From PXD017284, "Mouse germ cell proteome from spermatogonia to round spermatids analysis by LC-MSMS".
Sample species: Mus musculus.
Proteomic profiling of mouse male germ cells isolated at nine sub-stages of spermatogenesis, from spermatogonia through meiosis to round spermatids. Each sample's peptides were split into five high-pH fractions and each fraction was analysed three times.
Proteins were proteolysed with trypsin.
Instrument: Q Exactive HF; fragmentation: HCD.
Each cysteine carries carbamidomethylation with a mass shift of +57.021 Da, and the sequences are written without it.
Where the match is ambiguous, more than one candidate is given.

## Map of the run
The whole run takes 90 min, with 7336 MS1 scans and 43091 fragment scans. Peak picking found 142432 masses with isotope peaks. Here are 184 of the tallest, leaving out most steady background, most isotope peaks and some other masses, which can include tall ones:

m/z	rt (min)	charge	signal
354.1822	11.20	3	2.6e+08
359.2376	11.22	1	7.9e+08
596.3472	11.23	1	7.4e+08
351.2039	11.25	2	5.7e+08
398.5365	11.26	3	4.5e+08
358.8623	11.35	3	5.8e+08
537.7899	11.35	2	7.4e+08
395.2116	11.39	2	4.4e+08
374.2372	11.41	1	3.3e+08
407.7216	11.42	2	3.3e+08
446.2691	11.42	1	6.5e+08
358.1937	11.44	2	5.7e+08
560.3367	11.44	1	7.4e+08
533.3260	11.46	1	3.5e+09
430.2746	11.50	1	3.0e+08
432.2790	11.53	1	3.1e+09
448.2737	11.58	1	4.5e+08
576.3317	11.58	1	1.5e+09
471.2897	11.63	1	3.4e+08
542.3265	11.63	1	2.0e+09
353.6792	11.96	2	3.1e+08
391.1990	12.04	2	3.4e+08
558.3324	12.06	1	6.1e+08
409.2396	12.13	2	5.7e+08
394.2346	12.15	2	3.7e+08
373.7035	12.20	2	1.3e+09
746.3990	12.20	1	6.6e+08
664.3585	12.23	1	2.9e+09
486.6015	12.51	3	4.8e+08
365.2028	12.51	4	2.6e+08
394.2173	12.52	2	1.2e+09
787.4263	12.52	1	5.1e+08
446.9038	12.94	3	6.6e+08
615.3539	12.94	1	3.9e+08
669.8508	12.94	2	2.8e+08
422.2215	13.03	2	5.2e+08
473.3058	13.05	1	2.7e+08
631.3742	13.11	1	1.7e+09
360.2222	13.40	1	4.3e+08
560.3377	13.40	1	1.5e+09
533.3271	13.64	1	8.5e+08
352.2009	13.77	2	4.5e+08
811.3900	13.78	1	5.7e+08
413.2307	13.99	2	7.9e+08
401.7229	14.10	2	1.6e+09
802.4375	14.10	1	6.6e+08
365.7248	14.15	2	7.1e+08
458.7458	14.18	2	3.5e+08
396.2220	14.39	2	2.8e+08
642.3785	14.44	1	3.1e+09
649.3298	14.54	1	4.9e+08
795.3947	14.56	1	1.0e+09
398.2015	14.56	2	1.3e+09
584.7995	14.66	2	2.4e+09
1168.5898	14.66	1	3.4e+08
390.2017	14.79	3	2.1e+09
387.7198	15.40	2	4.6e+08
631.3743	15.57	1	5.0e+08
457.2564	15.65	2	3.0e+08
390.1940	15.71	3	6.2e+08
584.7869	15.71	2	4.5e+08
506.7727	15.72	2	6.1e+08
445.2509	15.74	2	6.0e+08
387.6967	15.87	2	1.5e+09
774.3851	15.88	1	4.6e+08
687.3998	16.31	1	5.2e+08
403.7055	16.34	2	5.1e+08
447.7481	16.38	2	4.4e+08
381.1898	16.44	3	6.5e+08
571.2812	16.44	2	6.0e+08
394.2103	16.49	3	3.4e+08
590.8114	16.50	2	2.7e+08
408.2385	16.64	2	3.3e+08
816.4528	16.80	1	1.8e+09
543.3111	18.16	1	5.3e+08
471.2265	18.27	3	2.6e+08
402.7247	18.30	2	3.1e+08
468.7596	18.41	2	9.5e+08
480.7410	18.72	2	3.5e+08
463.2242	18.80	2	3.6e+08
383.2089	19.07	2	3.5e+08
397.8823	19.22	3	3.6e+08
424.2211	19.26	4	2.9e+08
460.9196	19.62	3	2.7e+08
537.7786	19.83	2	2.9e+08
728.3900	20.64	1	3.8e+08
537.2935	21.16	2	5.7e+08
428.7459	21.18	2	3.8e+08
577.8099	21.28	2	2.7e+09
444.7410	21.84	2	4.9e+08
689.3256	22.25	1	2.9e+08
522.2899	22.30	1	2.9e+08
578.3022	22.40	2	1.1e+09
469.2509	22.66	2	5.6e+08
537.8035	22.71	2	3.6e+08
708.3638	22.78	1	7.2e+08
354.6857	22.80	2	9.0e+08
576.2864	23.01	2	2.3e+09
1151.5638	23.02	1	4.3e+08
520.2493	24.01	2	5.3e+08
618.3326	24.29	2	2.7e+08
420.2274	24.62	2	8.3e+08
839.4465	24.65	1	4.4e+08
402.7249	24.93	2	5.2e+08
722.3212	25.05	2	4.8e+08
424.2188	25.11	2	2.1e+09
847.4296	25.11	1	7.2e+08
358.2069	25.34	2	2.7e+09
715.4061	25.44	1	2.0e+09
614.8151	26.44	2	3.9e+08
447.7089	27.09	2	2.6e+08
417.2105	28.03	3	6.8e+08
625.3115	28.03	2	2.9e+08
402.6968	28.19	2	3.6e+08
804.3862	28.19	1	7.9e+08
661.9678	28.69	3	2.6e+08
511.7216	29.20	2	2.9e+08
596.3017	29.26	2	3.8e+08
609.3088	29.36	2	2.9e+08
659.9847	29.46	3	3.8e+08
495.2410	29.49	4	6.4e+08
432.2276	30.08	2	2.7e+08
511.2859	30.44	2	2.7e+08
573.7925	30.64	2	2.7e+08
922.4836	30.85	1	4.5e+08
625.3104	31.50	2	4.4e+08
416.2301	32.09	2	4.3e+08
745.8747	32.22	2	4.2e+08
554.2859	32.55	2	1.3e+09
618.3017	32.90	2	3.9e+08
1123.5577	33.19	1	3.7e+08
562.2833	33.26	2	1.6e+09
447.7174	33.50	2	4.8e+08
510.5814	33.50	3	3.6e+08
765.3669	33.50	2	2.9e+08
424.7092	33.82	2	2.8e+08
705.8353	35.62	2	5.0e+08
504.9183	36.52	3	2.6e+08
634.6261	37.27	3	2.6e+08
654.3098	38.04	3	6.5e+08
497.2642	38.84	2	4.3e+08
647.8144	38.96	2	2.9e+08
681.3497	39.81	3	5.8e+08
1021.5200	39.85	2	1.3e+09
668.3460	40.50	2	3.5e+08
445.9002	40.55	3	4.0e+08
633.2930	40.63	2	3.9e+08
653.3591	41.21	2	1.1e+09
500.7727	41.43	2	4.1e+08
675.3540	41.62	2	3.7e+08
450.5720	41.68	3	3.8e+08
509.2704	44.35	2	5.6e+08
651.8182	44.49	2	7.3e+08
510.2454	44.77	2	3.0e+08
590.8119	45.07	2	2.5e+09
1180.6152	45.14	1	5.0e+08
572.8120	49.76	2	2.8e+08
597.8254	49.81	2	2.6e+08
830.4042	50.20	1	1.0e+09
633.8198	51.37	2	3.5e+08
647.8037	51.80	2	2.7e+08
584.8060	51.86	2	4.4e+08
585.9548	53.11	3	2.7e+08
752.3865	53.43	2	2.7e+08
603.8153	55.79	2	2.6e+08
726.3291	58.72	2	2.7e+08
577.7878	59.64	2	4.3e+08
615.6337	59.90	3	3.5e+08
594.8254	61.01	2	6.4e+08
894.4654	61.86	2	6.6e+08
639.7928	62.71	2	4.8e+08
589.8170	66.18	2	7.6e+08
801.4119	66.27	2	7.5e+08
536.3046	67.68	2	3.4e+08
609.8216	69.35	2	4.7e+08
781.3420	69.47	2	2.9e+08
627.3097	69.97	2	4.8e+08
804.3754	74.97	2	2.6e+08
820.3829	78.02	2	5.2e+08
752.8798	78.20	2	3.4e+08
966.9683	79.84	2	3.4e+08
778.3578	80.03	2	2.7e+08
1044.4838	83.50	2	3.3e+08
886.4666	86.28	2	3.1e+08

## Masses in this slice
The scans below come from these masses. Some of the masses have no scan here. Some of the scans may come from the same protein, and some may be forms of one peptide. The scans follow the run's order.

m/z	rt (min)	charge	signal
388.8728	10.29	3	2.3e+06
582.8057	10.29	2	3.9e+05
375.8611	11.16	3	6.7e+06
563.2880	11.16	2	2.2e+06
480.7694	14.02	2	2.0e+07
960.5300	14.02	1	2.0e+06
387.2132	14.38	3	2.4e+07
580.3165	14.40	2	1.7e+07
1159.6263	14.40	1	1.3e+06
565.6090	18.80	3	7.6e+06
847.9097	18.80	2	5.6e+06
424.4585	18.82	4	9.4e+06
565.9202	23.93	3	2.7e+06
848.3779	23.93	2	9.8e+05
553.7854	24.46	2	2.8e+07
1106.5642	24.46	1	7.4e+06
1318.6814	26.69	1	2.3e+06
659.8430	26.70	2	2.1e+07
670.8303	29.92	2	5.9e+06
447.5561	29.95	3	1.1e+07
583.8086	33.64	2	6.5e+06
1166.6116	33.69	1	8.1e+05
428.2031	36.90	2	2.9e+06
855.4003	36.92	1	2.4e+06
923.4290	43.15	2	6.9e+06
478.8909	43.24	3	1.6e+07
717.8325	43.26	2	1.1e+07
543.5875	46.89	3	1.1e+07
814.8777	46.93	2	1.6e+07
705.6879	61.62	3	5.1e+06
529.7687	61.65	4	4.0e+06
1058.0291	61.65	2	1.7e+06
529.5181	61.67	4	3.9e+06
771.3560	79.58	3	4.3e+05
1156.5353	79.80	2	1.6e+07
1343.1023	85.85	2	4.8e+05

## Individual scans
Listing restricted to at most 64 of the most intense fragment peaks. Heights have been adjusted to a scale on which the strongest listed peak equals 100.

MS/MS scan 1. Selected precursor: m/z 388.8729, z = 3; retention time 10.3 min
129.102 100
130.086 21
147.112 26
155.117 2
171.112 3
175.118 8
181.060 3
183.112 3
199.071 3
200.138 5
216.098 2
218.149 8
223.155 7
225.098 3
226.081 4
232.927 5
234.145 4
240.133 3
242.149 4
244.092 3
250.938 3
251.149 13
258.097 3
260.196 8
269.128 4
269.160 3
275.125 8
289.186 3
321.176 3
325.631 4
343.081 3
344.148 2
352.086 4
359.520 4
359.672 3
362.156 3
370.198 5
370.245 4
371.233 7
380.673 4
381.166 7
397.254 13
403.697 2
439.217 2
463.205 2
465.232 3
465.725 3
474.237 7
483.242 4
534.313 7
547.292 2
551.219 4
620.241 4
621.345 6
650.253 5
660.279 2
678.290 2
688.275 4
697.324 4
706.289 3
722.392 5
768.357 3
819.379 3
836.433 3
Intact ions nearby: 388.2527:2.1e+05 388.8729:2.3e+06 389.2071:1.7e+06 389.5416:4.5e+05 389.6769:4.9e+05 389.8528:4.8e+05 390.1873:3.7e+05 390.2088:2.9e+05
Peak identities:
147.112,y1
260.196,y2
397.254,y3
534.313,y4
621.345,y5
722.392,y6
836.433,y7
483.242,y8^2
547.292,y9^2
200.138,b2
768.357,b7
129.102,y1-18
130.086,y1-17
474.237,y8-18^2
183.112,b2-17
344.148,int(SHH-18)
362.156,int(SHH)
463.205,int(TSHH)
Suggested sequence: AKENTSHHLK (99%)

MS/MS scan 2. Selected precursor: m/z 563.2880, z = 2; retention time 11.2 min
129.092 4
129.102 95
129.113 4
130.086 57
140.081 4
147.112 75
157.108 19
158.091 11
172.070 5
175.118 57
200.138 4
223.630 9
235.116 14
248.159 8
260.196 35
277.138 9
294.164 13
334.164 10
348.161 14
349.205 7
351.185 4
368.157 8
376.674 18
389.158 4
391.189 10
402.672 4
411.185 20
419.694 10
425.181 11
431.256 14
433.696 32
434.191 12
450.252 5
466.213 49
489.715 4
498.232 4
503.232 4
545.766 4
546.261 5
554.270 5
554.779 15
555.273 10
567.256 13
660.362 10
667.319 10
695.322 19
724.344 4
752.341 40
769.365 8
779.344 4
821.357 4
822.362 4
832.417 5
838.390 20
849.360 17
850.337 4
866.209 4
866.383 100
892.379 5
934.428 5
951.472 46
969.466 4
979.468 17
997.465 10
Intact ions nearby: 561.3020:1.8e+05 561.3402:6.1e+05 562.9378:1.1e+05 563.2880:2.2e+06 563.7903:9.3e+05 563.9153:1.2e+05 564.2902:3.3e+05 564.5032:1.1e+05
Peak identities:
147.112,y1
260.196,y2
431.256,y4
660.362,y6
832.417,y8
969.466,y9
294.164,b2
351.185,b3
466.213,b4
567.256,b5
695.322,b6
348.161,b6^2
752.341,b7
376.674,b7^2
866.383,b8
433.696,b8^2
979.468,b9
129.102,y1-18
130.086,y1-17
951.472,y9-18
277.138,b2-17
334.164,b3-17
368.157,b7-17^2
849.360,b8-17
425.181,b8-17^2
129.113,a1
724.344,a7
838.390,a8
554.779,precursor-17^2
172.070,int(GN)
Suggested sequence: RHGDTQGNLK (99%)

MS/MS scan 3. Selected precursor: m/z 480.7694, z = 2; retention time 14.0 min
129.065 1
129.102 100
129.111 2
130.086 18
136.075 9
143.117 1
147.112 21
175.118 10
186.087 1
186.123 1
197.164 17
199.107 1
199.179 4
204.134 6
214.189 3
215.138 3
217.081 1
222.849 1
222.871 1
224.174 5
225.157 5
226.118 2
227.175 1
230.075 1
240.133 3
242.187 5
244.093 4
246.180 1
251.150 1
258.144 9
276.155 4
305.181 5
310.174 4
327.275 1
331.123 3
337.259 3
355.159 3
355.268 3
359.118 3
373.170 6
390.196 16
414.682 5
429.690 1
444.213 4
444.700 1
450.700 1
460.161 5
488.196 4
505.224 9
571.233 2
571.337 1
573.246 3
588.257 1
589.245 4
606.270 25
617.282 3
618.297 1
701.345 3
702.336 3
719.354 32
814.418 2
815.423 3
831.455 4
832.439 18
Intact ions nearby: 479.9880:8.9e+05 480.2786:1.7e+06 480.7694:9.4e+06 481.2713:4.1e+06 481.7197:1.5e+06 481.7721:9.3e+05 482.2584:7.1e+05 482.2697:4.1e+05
Peak identities:
147.112,y1
276.155,y2
390.196,y3
505.224,y4
606.270,y5
719.354,y6
832.439,y7
242.187,b2
355.268,b3
571.337,b5
814.418,b7
129.102,y1-18
130.086,y1-17
258.144,y2-18
373.170,y3-17
488.196,y4-17
588.257,y5-18
589.245,y5-17
701.345,y6-18
702.336,y6-17
224.174,b2-18
225.157,b2-17
337.259,b3-18
214.189,a2
327.275,a3
199.179,int(LI-28)
215.138,int(IT)
217.081,int(TD)
227.175,int(LI)
230.075,int(DN)
244.093,int(NE)
331.123,int(TDN)
359.118,int(DNE)
Suggested sequence: KLITDNEK (99%)

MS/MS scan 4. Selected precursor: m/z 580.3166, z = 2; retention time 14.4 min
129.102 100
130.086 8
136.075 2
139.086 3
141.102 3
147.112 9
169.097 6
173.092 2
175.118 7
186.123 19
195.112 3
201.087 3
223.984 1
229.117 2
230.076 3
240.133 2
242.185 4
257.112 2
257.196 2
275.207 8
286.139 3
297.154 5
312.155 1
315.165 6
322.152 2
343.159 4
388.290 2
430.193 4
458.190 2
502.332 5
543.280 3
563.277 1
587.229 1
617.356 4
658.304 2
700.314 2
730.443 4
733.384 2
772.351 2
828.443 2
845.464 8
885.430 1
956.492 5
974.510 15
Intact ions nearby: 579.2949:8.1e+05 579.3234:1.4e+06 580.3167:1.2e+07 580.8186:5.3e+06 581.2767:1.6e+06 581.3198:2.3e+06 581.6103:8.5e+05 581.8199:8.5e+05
Peak identities:
147.112,y1
275.207,y2
388.290,y3
502.332,y4
617.356,y5
730.443,y6
845.464,y7
974.510,y8
186.123,b2
315.165,b3
430.193,b4
543.280,b5
658.304,b6
772.351,b7
885.430,b8
129.102,y1-18
130.086,y1-17
257.196,y2-18
828.443,y7-17
956.492,y8-18
169.097,b2-17
297.154,b3-18
229.117,int(DI)
230.076,int(DN)
242.185,int(LK)
343.159,int(IDN)
458.190,int(DIDN)
Suggested sequence: GKEDIDNLKK (99%)

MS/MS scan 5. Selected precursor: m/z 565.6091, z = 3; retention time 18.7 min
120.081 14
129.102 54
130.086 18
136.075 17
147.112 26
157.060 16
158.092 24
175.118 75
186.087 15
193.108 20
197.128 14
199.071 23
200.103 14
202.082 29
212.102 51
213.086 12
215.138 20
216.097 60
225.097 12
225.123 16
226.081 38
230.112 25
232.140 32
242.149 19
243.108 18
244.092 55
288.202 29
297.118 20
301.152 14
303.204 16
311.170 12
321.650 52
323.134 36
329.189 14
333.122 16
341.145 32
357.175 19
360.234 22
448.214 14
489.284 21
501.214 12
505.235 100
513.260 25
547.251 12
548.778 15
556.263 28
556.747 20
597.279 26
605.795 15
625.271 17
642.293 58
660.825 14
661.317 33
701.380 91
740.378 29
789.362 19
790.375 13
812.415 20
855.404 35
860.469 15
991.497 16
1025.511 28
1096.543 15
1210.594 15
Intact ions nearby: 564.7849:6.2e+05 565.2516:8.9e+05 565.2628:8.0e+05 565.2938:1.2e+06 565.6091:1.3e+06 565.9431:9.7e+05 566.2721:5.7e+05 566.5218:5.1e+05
Peak identities:
175.118,y1
360.234,y3
489.284,y4
740.378,y6
855.404,y7
1025.511,y9
513.260,y9^2
1096.543,y10
548.778,y10^2
1210.594,y11
605.795,y11^2
244.092,b2
357.175,b3
158.092,y1-17
597.279,y11-17^2
660.825,y12-18^2
661.317,y12-17^2
226.081,b2-18
216.097,a2
242.149,int(AGI)
243.108,int(NAG)
Suggested sequence: NELQNAGIDNHEGKR (99%)

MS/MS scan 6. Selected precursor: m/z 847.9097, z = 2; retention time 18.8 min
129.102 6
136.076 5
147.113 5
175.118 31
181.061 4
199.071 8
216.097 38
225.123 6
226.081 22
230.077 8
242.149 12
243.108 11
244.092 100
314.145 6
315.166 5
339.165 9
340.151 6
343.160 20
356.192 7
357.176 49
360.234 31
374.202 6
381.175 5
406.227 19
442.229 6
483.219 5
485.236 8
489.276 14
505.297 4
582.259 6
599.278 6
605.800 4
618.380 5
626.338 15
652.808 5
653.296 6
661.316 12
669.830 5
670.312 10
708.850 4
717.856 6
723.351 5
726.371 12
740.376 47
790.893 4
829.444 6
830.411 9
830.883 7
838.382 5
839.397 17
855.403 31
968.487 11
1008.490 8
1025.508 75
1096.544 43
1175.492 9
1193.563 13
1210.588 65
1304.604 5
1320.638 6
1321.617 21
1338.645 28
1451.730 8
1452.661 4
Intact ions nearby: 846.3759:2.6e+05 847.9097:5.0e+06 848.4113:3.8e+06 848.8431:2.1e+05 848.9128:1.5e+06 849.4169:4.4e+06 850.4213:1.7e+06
The same neutral mass as scan 5, in a different charge state and at about the same time. The peaks in common include that scan's y3, y4, y6, y7, y9, y10, y11 and y11^2.
Peak identities:
175.118,y1
360.234,y3
489.276,y4
626.338,y5
740.376,y6
855.403,y7
968.487,y8
1025.508,y9
1096.544,y10
1210.588,y11
605.800,y11^2
1338.645,y12
669.830,y12^2
1451.730,y13
726.371,y13^2
790.893,y14^2
244.092,b2
357.176,b3
485.236,b4
599.278,b5
670.312,b6
723.351,y6-17
838.382,y7-17
1008.490,y9-17
1193.563,y11-17
1320.638,y12-18
1321.617,y12-17
661.316,y12-17^2
717.856,y13-17^2
226.081,b2-18
339.165,b3-18
340.151,b3-17
216.097,a2
839.397,precursor-17^2
230.077,int(DN)
242.149,int(LQ)
243.108,int(QN)
314.145,int(QNA)
315.166,int(EGK)
343.160,int(IDN)
356.192,int(LQN)
Suggested sequence: NELQNAGIDNHEGKR (99%)

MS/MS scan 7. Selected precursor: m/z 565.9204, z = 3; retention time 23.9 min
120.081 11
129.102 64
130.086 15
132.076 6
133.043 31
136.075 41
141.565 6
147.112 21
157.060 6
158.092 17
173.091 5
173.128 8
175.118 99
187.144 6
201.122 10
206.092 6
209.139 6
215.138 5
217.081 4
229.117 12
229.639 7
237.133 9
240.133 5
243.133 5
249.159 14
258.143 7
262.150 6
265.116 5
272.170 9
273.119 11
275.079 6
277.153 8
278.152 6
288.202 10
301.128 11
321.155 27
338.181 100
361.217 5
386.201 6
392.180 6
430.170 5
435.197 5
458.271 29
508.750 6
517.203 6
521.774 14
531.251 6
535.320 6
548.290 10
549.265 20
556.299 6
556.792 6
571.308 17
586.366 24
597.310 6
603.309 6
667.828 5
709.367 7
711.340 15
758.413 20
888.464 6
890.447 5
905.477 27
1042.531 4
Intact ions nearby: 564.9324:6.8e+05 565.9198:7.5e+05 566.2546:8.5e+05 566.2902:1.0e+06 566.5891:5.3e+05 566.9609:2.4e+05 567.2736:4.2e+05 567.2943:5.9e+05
Peak identities:
175.118,y1
262.150,y2
361.217,y3
458.271,y4
229.639,y4^2
586.366,y5
758.413,y7
905.477,y8
1042.531,y9
521.774,y9^2
603.309,y10^2
667.828,y11^2
711.340,y12^2
275.079,b3
158.092,y1-17
888.464,y8-17
430.170,int(EYH)
517.203,int(SEYH)
120.081,immonium F
133.043,immonium C(cam)
136.075,immonium Y
Suggested sequence: GGCSEYHFGDKPVSR (99%)

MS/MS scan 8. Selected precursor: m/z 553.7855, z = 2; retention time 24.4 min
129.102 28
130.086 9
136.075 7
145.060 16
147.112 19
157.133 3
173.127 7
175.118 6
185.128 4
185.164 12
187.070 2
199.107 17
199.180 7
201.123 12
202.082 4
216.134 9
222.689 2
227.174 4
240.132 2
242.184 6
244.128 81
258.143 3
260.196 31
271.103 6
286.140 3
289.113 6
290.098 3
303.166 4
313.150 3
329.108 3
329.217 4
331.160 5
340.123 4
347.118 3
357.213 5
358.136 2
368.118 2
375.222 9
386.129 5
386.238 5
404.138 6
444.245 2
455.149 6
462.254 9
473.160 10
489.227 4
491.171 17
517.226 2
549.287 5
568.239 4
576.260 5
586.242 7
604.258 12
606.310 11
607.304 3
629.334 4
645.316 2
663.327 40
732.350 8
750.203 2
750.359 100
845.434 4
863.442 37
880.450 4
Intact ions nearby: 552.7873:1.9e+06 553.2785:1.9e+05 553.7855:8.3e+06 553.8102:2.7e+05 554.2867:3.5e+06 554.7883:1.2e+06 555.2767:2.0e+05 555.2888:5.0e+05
Peak identities:
147.112,y1
260.196,y2
375.222,y3
462.254,y4
549.287,y5
606.310,y6
663.327,y7
750.359,y8
863.442,y9
145.060,b2
244.128,b3
357.213,b4
444.245,b5
645.316,b8
732.350,b9
129.102,y1-18
130.086,y1-17
242.184,y2-18
845.434,y9-18
216.134,a3
329.217,a4
173.127,int(IS-28)
201.123,int(IS)
202.082,int(SGG)
240.132,int(ISG-18)
258.143,int(ISG)
289.113,int(SGGS)
290.098,int(SSD)
347.118,int(GSSD)
Suggested sequence: SGVISGGSSDLK (99%)

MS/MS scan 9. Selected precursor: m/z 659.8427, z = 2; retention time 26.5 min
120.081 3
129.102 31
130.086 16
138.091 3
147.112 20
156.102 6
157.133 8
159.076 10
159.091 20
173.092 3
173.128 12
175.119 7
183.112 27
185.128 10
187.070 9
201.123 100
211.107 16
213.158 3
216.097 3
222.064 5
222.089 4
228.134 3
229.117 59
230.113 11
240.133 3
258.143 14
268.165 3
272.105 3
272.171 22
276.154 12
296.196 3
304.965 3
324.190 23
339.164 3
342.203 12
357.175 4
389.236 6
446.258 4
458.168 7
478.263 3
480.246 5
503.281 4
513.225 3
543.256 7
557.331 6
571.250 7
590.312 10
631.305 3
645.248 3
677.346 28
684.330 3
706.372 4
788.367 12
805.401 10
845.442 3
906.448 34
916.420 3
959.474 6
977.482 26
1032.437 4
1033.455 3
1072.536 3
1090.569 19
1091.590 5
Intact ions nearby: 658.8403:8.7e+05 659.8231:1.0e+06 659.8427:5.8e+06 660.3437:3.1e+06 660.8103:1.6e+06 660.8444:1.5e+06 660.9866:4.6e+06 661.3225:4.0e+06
Peak identities:
147.112,y1
276.154,y2
389.236,y3
503.281,y4
590.312,y5
677.346,y6
805.401,y7
906.448,y8
977.482,y9
1090.569,y10
229.117,b2
342.203,b3
129.102,y1-18
130.086,y1-17
258.143,y2-18
788.367,y7-17
959.474,y9-18
480.246,y9-18^2
211.107,b2-18
324.190,b3-18
201.123,a2
157.133,int(LA-28)
173.092,int(AT)
185.128,int(LA)
213.158,int(VL)
216.097,int(QS)
228.134,int(NI)
230.113,int(TQ)
339.164,int(NIE-18)
357.175,int(NIE)
Suggested sequence: EVLATQSSNIEK (99%)

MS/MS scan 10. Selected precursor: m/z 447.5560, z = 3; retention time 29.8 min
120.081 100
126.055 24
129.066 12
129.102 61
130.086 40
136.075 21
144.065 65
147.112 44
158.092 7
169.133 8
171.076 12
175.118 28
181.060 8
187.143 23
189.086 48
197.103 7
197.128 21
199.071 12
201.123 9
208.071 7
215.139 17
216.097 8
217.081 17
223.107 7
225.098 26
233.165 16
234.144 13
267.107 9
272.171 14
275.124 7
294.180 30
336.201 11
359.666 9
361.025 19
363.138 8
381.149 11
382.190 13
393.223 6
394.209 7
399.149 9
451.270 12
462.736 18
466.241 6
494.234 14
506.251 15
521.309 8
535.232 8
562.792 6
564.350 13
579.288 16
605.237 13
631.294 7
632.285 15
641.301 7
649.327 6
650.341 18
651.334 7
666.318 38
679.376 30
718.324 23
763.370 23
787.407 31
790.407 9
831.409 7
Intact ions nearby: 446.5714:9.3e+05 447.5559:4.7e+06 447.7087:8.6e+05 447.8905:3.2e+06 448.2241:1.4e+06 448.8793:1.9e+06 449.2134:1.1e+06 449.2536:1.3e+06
Peak identities:
147.112,y1
294.180,y2
521.309,y4
787.407,y6
394.209,y6^2
462.736,y7^2
506.251,y8^2
562.792,y9^2
217.081,b2
129.102,y1-18
130.086,y1-17
199.071,b2-18
189.086,a2
363.138,int(HEN-18)
381.149,int(HEN)
494.234,int(HENI)
120.081,immonium F
Suggested sequence: DTLSHHENIFK (99%)

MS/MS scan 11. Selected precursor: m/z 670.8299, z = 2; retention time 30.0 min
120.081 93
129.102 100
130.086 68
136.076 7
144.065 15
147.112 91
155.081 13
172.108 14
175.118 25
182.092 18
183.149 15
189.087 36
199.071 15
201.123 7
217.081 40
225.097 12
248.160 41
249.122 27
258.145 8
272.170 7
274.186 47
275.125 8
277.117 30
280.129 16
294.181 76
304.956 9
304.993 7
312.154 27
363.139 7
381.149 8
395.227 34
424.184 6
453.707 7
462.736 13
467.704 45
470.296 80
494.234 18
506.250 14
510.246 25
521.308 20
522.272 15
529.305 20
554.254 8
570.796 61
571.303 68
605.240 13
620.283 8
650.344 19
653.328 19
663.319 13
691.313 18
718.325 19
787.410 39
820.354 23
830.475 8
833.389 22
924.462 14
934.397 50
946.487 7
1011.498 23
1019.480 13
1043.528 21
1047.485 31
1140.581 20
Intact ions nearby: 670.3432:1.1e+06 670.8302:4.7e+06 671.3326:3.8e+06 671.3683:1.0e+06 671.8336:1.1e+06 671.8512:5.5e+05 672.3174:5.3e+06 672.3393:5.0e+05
The same neutral mass as scan 10, in a different charge state and at about the same time. Recurring here: scan 10's b2, y1, y2, y4, y6, y7^2 and y8^2.
Peak identities:
147.112,y1
294.181,y2
521.308,y4
650.344,y5
787.410,y6
924.462,y7
462.736,y7^2
1011.498,y8
506.250,y8^2
217.081,b2
554.254,b5
691.313,b6
820.354,b7
934.397,b8
467.704,b8^2
1047.485,b9
129.102,y1-18
130.086,y1-17
199.071,b2-18
312.154,b3-18
189.087,a2
663.319,a6
1019.480,a9
201.123,int(LS)
225.097,int(SH)
275.125,int(HH)
363.139,int(HEN-18)
381.149,int(HEN)
494.234,int(HENI)
120.081,immonium F
Suggested sequence: DTLSHHENIFK (99%)

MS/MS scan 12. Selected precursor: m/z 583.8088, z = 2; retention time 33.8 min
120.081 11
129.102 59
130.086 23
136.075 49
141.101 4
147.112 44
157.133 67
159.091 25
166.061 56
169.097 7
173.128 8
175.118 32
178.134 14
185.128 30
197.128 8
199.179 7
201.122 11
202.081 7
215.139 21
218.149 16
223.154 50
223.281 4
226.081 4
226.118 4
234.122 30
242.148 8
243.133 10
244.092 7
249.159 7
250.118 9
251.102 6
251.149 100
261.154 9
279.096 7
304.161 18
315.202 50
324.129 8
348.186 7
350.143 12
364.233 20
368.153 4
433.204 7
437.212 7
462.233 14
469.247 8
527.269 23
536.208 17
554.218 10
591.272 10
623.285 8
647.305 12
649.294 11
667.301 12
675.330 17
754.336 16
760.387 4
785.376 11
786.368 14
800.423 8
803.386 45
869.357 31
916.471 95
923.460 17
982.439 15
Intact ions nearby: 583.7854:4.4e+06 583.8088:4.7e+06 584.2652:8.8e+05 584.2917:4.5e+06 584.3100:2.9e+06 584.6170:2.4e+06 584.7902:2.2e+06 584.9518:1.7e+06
Peak identities:
175.118,y1
304.161,y2
433.204,y3
675.330,y5
803.386,y6
916.471,y7
527.269,y8^2
251.149,b2
364.233,b3
785.376,y6-18
786.368,y6-17
223.154,a2
Suggested sequence: IHIQIEEER (99%)

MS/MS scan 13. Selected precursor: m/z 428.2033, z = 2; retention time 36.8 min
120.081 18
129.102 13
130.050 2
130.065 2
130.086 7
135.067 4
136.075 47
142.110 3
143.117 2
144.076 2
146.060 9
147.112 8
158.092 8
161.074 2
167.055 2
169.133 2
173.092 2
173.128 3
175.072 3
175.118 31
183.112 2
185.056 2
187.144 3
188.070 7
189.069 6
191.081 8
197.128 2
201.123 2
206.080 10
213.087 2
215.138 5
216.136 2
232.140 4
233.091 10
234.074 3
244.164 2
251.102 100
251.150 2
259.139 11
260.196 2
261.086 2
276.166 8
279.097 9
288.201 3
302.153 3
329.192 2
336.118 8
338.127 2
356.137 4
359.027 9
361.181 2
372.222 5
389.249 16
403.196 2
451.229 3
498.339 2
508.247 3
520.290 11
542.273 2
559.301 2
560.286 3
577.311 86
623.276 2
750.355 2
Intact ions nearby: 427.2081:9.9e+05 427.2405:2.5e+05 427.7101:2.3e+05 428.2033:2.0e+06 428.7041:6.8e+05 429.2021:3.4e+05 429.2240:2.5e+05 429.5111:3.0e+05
Peak identities:
175.118,y1
276.166,y2
389.249,y3
520.290,y4
577.311,y5
279.097,b2
336.118,b3
158.092,y1-17
259.139,y2-17
372.222,y3-17
559.301,y5-18
560.286,y5-17
261.086,b2-18
251.102,a2
161.074,int(GM-28)
187.144,int(LT-28)
189.069,int(GM)
197.128,int(LT-18)
215.138,int(LT)
302.153,int(GML)
136.075,immonium Y
Suggested sequence: DYGMLTR (99%)

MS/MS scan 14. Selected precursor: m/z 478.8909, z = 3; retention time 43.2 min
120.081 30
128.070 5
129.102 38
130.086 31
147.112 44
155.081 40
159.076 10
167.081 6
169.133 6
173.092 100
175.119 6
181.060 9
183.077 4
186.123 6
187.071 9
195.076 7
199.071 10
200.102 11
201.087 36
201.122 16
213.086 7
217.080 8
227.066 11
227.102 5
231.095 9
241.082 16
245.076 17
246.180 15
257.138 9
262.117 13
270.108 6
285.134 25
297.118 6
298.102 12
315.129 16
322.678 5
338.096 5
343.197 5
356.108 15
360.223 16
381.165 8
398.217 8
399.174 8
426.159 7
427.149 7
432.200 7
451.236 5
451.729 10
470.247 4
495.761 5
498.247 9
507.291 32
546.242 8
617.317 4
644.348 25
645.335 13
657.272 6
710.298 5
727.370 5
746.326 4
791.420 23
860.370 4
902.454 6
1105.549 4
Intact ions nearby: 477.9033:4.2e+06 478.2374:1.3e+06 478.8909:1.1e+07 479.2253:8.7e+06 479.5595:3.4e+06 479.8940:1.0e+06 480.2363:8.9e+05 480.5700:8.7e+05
Peak identities:
147.112,y1
246.180,y2
360.223,y3
507.291,y4
644.348,y5
322.678,y5^2
791.420,y6
495.761,y8^2
1105.549,y9
201.087,b2
129.102,y1-18
130.086,y1-17
343.197,y3-17
902.454,y7-17
451.729,y7-17^2
183.077,b2-18
427.149,b4-18
173.092,a2
159.076,int(DA-28)
187.071,int(DA)
200.102,int(AQ)
217.080,int(ED-28)
227.066,int(ED-18)
245.076,int(ED)
257.138,int(FH-28)
262.117,int(FN)
285.134,int(FH)
315.129,int(DAQ)
399.174,int(HFN)
432.200,int(FHF)
498.247,int(HFNV)
546.242,int(FHFN)
120.081,immonium F
Suggested sequence: AEEDAQFHFNVK (99%)

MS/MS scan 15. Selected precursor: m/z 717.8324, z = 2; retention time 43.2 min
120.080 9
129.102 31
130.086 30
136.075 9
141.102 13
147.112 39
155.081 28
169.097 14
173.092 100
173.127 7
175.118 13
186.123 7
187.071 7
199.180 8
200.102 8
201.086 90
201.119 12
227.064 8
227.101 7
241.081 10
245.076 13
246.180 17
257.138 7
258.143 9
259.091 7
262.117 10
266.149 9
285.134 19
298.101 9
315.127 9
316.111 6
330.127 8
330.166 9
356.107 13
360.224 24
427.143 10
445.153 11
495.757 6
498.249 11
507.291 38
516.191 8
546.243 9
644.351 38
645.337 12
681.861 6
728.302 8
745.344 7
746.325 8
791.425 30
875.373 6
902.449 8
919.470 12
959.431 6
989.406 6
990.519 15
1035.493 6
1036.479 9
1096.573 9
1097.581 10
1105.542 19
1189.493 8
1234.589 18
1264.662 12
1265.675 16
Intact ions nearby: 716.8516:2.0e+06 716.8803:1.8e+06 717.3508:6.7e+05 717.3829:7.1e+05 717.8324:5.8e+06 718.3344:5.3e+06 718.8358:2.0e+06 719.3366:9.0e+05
Same neutral mass as scan 14, in a different charge state and at about the same time. Shared peaks include that scan's y1, y2, y3, y4, y5, y6, y8^2 and y9.
Peak identities:
147.112,y1
246.180,y2
360.224,y3
507.291,y4
644.351,y5
791.425,y6
919.470,y7
990.519,y8
495.757,y8^2
1105.542,y9
1234.589,y10
201.086,b2
330.127,b3
445.153,b4
516.191,b5
1189.493,b10
129.102,y1-18
130.086,y1-17
902.449,y7-17
427.143,b4-18
173.092,a2
187.071,int(DA)
200.102,int(AQ)
227.064,int(ED-18)
241.081,int(EE-18)
245.076,int(ED)
257.138,int(FH-28)
259.091,int(EE)
262.117,int(FN)
285.134,int(FH)
298.101,int(EDA-18)
315.127,int(DAQ)
316.111,int(EDA)
546.243,int(FHFN)
120.080,immonium F
Suggested sequence: AEEDAQFHFNVK (99%)

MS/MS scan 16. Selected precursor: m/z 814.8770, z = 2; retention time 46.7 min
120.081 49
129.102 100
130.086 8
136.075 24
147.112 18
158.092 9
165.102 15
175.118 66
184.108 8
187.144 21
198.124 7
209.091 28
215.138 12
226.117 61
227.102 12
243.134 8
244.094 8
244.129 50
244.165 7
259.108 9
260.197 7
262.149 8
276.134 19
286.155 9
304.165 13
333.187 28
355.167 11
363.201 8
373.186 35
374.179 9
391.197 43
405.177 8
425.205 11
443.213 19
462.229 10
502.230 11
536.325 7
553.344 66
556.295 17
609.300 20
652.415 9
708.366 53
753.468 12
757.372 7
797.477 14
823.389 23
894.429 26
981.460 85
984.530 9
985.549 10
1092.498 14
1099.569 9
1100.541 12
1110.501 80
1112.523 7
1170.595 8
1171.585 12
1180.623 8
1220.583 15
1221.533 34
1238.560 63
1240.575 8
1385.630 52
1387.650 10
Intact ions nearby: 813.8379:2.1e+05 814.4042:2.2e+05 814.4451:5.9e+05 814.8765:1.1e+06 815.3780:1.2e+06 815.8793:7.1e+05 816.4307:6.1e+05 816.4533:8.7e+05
Peak identities:
175.118,y1
262.149,y2
333.187,y3
462.229,y4
609.300,y5
708.366,y6
823.389,y7
894.429,y8
981.460,y9
1110.501,y10
1238.560,y11
1385.630,y12
757.372,y13^2
244.129,b2
391.197,b3
158.092,y1-17
1092.498,y10-18
1221.533,y11-17
226.117,b2-18
227.102,b2-17
373.186,b3-18
502.230,b4-17
363.201,a3
276.134,int(FQ)
405.177,int(FQE)
120.081,immonium F
Suggested sequence: DKFQESADVFEASR (99%)

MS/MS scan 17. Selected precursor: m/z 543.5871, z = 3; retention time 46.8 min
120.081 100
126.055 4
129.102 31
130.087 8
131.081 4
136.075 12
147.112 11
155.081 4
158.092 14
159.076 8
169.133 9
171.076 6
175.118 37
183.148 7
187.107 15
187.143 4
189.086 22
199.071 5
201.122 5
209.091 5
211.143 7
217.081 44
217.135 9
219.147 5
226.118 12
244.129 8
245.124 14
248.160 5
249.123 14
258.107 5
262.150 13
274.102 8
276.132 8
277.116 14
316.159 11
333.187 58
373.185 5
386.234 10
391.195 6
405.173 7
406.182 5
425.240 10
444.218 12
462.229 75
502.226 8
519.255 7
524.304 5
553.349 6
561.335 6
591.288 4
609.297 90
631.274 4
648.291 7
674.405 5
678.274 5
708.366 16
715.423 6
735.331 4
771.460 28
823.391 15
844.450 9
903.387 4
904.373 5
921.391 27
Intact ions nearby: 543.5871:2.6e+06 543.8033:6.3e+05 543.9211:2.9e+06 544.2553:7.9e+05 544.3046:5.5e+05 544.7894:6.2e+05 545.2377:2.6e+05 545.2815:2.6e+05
The same neutral mass as scan 16, at another charge and at about the same time. Recurring here: that scan's b3, y1, y2, y3, y4, y5, y6 and y7.
Peak identities:
175.118,y1
262.150,y2
333.187,y3
462.229,y4
609.297,y5
708.366,y6
823.391,y7
244.129,b2
391.195,b3
519.255,b4
648.291,b5
735.331,b6
921.391,b8
158.092,y1-17
245.124,y2-17
316.159,y3-17
444.218,y4-18
591.288,y5-18
226.118,b2-18
373.185,b3-18
502.226,b4-17
631.274,b5-17
903.387,b8-18
904.373,b8-17
131.081,int(SA-28)
159.076,int(SA)
189.086,int(ES-28)
199.071,int(ES-18)
217.081,int(ES)
249.123,int(FE-28)
258.107,int(QE)
274.102,int(SAD)
276.132,int(FQ)
277.116,int(FE)
405.173,int(FQE)
120.081,immonium F
Suggested sequence: DKFQESADVFEASR (98%)

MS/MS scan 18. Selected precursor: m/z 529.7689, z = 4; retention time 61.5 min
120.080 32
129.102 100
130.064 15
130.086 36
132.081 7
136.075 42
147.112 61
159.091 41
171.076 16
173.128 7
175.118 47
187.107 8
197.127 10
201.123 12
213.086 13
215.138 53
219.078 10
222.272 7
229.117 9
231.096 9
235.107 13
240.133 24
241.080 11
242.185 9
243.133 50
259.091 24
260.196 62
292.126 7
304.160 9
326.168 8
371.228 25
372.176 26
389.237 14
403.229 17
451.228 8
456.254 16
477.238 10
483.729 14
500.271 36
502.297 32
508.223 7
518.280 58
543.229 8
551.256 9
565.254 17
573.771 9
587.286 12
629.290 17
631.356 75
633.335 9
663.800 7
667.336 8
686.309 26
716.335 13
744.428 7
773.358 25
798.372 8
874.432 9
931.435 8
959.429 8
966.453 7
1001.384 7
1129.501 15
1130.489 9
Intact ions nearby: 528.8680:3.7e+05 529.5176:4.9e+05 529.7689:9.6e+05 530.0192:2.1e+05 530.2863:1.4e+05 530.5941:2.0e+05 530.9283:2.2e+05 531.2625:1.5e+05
Peak identities:
147.112,y1
260.196,y2
389.237,y3
518.280,y4
631.356,y5
243.133,b2
371.228,b3
500.271,b4
966.453,b8
483.729,b8^2
1129.501,b9
565.254,b9^2
629.290,b10^2
686.309,b11^2
129.102,y1-18
130.086,y1-17
242.185,y2-18
215.138,a2
231.096,int(EE-28)
241.080,int(EE-18)
259.091,int(EE)
292.126,int(YQ)
372.176,int(LEE)
543.229,int(HYQN)
136.075,immonium Y
Suggested sequence: IEKEEAEHYQNLLEELK isolated at M+1 (99%)

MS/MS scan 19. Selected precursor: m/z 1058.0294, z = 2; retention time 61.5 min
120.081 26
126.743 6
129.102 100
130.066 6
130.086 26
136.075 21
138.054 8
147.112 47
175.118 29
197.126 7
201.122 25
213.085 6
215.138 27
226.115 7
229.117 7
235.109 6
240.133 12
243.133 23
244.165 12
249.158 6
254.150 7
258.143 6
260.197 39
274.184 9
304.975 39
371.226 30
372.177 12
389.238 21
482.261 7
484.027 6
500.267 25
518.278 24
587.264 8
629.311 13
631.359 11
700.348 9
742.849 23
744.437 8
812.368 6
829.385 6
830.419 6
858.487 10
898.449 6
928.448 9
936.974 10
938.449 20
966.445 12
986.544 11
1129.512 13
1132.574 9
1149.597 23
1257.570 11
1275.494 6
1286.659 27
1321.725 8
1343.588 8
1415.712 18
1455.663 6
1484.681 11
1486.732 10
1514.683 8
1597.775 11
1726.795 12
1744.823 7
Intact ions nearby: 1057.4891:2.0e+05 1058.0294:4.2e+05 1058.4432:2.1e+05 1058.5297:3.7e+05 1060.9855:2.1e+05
Peak identities:
147.112,y1
260.197,y2
389.238,y3
518.278,y4
631.359,y5
744.437,y6
858.487,y7
986.544,y8
1149.597,y9
1286.659,y10
1415.712,y11
1486.732,y12
1744.823,y14
936.974,y15^2
243.133,b2
371.226,b3
500.267,b4
629.311,b5
700.348,b6
829.385,b7
966.445,b8
1129.512,b9
1257.570,b10
1484.681,b12
742.849,b12^2
1597.775,b13
1726.795,b14
928.448,b15^2
129.102,y1-18
130.086,y1-17
1132.574,y9-17
482.261,b4-18
812.368,b7-17
215.138,a2
938.449,a8
240.133,int(EK-18)
258.143,int(EK)
372.177,int(LEE)
136.075,immonium Y
Suggested sequence: IEKEEAEHYQNLLEELK (99%)

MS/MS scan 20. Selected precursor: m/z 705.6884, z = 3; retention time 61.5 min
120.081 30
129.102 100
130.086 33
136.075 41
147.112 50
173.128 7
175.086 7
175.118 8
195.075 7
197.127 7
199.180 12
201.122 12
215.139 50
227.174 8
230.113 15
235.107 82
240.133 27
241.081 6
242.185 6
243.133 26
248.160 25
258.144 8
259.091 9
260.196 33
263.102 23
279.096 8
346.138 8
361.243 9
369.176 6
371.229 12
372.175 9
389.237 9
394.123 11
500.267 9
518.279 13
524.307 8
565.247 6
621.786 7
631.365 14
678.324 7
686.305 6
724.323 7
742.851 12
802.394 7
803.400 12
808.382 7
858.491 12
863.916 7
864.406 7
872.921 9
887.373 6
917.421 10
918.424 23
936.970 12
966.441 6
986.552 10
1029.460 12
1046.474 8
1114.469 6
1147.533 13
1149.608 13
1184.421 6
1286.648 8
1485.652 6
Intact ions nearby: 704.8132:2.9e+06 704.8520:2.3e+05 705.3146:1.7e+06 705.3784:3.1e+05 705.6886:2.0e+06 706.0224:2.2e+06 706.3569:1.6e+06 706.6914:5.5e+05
The same neutral mass as scan 19, in a different charge state and at about the same time. Recurring here: scan 19's y2, y3, y4, y5, y7, y8, y9 and y15^2.
Peak identities:
147.112,y1
260.196,y2
389.237,y3
518.279,y4
631.365,y5
858.491,y7
986.552,y8
1149.608,y9
872.921,y14^2
936.970,y15^2
243.133,b2
371.229,b3
500.267,b4
966.441,b8
686.305,b11^2
742.851,b12^2
863.916,b14^2
129.102,y1-18
130.086,y1-17
242.185,y2-18
864.406,y14-17^2
215.139,a2
372.175,int(LEE)
136.075,immonium Y
Suggested sequence: IEKEEAEHYQNLLEELK (99%)
Another precursor seems to contribute: DFTQDYDYITK (2+), giving y2 248.160, b2 263.102, y3 361.243, y4 524.307, y6 802.394, y7 917.421

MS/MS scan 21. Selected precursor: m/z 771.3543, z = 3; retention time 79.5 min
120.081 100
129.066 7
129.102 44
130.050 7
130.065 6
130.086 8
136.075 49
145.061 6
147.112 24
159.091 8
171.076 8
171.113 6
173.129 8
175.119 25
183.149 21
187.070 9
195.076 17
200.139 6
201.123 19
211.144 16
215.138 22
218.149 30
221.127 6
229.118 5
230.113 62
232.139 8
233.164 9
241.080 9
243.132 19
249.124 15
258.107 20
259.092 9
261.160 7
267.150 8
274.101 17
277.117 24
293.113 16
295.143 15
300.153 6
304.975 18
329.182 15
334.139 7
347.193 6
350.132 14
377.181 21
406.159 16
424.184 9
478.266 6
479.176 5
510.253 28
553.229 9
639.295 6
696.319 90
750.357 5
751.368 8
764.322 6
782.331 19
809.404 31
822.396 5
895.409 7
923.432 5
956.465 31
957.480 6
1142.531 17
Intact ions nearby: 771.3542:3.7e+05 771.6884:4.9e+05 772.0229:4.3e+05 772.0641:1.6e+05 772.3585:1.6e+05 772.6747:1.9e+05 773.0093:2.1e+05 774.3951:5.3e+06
Peak identities:
147.112,y1
218.149,y2
347.193,y3
510.253,y4
639.295,y5
696.319,y6
809.404,y7
956.465,y8
1142.531,y10
230.113,b2
377.181,b3
782.331,b6
895.409,b7
129.102,y1-18
130.086,y1-17
200.139,y2-18
201.123,y2-17
329.182,y3-18
764.322,b6-18
145.061,int(SG)
171.113,int(IG)
187.070,int(GE)
215.138,int(EI-28)
233.164,int(FI-28)
241.080,int(EE-18)
243.132,int(EI)
249.124,int(FE-28)
259.092,int(EE)
261.160,int(FI)
267.150,int(FF-28)
274.101,int(SGE)
277.117,int(FE)
293.113,int(EY)
295.143,int(FF)
300.153,int(IGE)
334.139,int(GEF)
350.132,int(GEY)
406.159,int(FEE)
424.184,int(FFE)
479.176,int(GEYE)
553.229,int(FFEE)
120.081,immonium F
136.075,immonium Y
Suggested sequence: TQFFEEISTSGEFIGEYEAK (99%)

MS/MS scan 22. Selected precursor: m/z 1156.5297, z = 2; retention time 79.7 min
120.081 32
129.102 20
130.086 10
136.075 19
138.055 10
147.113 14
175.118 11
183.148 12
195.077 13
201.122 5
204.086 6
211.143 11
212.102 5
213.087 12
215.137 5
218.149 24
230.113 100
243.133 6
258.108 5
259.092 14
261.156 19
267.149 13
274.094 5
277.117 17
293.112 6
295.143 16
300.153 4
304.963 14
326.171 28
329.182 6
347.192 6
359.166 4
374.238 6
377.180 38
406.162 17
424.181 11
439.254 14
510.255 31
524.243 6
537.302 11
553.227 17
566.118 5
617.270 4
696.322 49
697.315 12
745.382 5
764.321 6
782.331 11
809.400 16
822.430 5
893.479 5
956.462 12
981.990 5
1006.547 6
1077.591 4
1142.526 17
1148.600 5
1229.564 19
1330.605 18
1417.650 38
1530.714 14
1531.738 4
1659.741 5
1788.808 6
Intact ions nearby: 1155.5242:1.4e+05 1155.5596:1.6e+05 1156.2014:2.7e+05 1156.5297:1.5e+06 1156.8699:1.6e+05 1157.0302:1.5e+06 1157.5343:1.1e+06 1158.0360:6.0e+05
The same neutral mass as scan 21, at another charge and at about the same time. The peaks in common include that scan's y1, y2, y3, y4, y6, y7, y8 and y10.
Peak identities:
147.113,y1
218.149,y2
347.192,y3
510.255,y4
696.322,y6
809.400,y7
956.462,y8
1142.526,y10
1229.564,y11
1330.605,y12
1417.650,y13
1530.714,y14
1788.808,y16
230.113,b2
377.180,b3
524.243,b4
782.331,b6
129.102,y1-18
130.086,y1-17
201.122,y2-17
329.182,y3-18
212.102,b2-18
213.087,b2-17
359.166,b3-18
764.321,b6-18
215.137,int(EI-28)
243.133,int(EI)
259.092,int(EE)
267.149,int(FF-28)
277.117,int(FE)
293.112,int(EY)
295.143,int(FF)
300.153,int(IGE)
406.162,int(FEE)
424.181,int(FFE)
553.227,int(FFEE)
120.081,immonium F
136.075,immonium Y
Suggested sequence: TQFFEEISTSGEFIGEYEAK (99%)

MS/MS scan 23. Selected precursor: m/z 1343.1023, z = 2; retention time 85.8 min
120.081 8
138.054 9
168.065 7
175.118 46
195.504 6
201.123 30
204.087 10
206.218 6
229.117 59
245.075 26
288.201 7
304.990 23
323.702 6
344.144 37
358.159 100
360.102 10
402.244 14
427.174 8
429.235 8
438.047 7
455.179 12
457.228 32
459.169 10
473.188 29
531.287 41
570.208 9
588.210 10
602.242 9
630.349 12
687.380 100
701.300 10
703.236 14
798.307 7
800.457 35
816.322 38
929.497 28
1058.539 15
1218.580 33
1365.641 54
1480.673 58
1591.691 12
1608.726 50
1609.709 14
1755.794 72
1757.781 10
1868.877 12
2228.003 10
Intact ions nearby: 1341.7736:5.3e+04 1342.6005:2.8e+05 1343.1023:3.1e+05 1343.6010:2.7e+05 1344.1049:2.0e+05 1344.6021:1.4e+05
Peak identities:
175.118,y1
288.201,y2
402.244,y3
531.287,y4
630.349,y5
687.380,y6
800.457,y7
929.497,y8
1058.539,y9
1218.580,y10
1365.641,y11
1480.673,y12
1608.726,y13
1755.794,y14
1868.877,y15
229.117,b2
358.159,b3
457.228,b4
701.300,b6
816.322,b7
1591.691,y13-17
798.307,b7-18
201.123,a2
429.235,a4
245.075,int(DE)
344.144,int(DEV)
360.102,int(EDD)
459.169,int(VEDD)
473.188,int(DEVE)
120.081,immonium F
Suggested sequence: IDEVEDDIFQDFCEEIGVENIR isolated at M+1 (99%)

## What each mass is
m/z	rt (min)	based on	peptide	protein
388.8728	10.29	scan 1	AKENTSHHLK	Smc1b
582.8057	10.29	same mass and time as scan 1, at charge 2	AKENTSHHLK	Smc1b
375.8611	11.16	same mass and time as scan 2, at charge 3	RHGDTQGNLK	Smc1b
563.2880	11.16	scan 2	RHGDTQGNLK	Smc1b
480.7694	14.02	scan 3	KLITDNEK	Smc1b
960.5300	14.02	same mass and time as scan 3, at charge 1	KLITDNEK	Smc1b
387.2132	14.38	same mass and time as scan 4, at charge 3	GKEDIDNLKK	Smc1b
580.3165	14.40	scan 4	GKEDIDNLKK	Smc1b
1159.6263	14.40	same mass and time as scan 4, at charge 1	GKEDIDNLKK	Smc1b
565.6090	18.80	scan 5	NELQNAGIDNHEGKR	Smc1b
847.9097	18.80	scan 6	NELQNAGIDNHEGKR	Smc1b
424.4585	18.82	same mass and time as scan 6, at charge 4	NELQNAGIDNHEGKR	Smc1b
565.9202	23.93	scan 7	GGCSEYHFGDKPVSR	Smc1b
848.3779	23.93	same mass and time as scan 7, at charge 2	GGCSEYHFGDKPVSR	Smc1b
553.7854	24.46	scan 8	SGVISGGSSDLK	Smc1b
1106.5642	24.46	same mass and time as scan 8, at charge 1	SGVISGGSSDLK	Smc1b
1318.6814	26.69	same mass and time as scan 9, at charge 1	EVLATQSSNIEK	Smc1b
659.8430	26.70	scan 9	EVLATQSSNIEK	Smc1b
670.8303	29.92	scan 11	DTLSHHENIFK	Smc1b
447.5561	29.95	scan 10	DTLSHHENIFK	Smc1b
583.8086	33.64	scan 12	IHIQIEEER	Smc1b
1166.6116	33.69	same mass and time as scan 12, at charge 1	IHIQIEEER	Smc1b
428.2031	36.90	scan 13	DYGMLTR	Smc1b
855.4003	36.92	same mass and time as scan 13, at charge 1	DYGMLTR	Smc1b
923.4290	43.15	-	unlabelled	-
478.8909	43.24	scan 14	AEEDAQFHFNVK	Smc1b
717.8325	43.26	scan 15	AEEDAQFHFNVK	Smc1b
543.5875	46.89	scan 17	DKFQESADVFEASR	Smc1b
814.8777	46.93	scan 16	DKFQESADVFEASR	Smc1b
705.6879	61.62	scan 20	IEKEEAEHYQNLLEELK	Smc1b
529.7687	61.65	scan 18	IEKEEAEHYQNLLEELK isolated at M+1	Smc1b
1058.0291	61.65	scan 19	IEKEEAEHYQNLLEELK	Smc1b
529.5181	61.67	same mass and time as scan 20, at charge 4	IEKEEAEHYQNLLEELK	Smc1b
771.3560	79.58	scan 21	TQFFEEISTSGEFIGEYEAK	Smc1b
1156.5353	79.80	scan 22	TQFFEEISTSGEFIGEYEAK	Smc1b
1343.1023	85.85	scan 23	IDEVEDDIFQDFCEEIGVENIR isolated at M+1	Smc1b

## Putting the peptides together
- Scans 1, 2, 3, 4, 5, 6, 7, 8, 9, 10, 11, 12, 13, 14, 15, 16, 17, 18, 19, 20, 21, 22 and 23: 16 peptides of Structural maintenance of chromosomes protein 1B (Smc1b, Q920F6). These scans cover residues 100-114, 152-171, 178-189, 201-217, 254-264, 269-275, 301-310, 317-324, 413-422, 482-496, 649-660, 769-790, 845-854, 875-895 and 1031-1044 of its 1248 residues.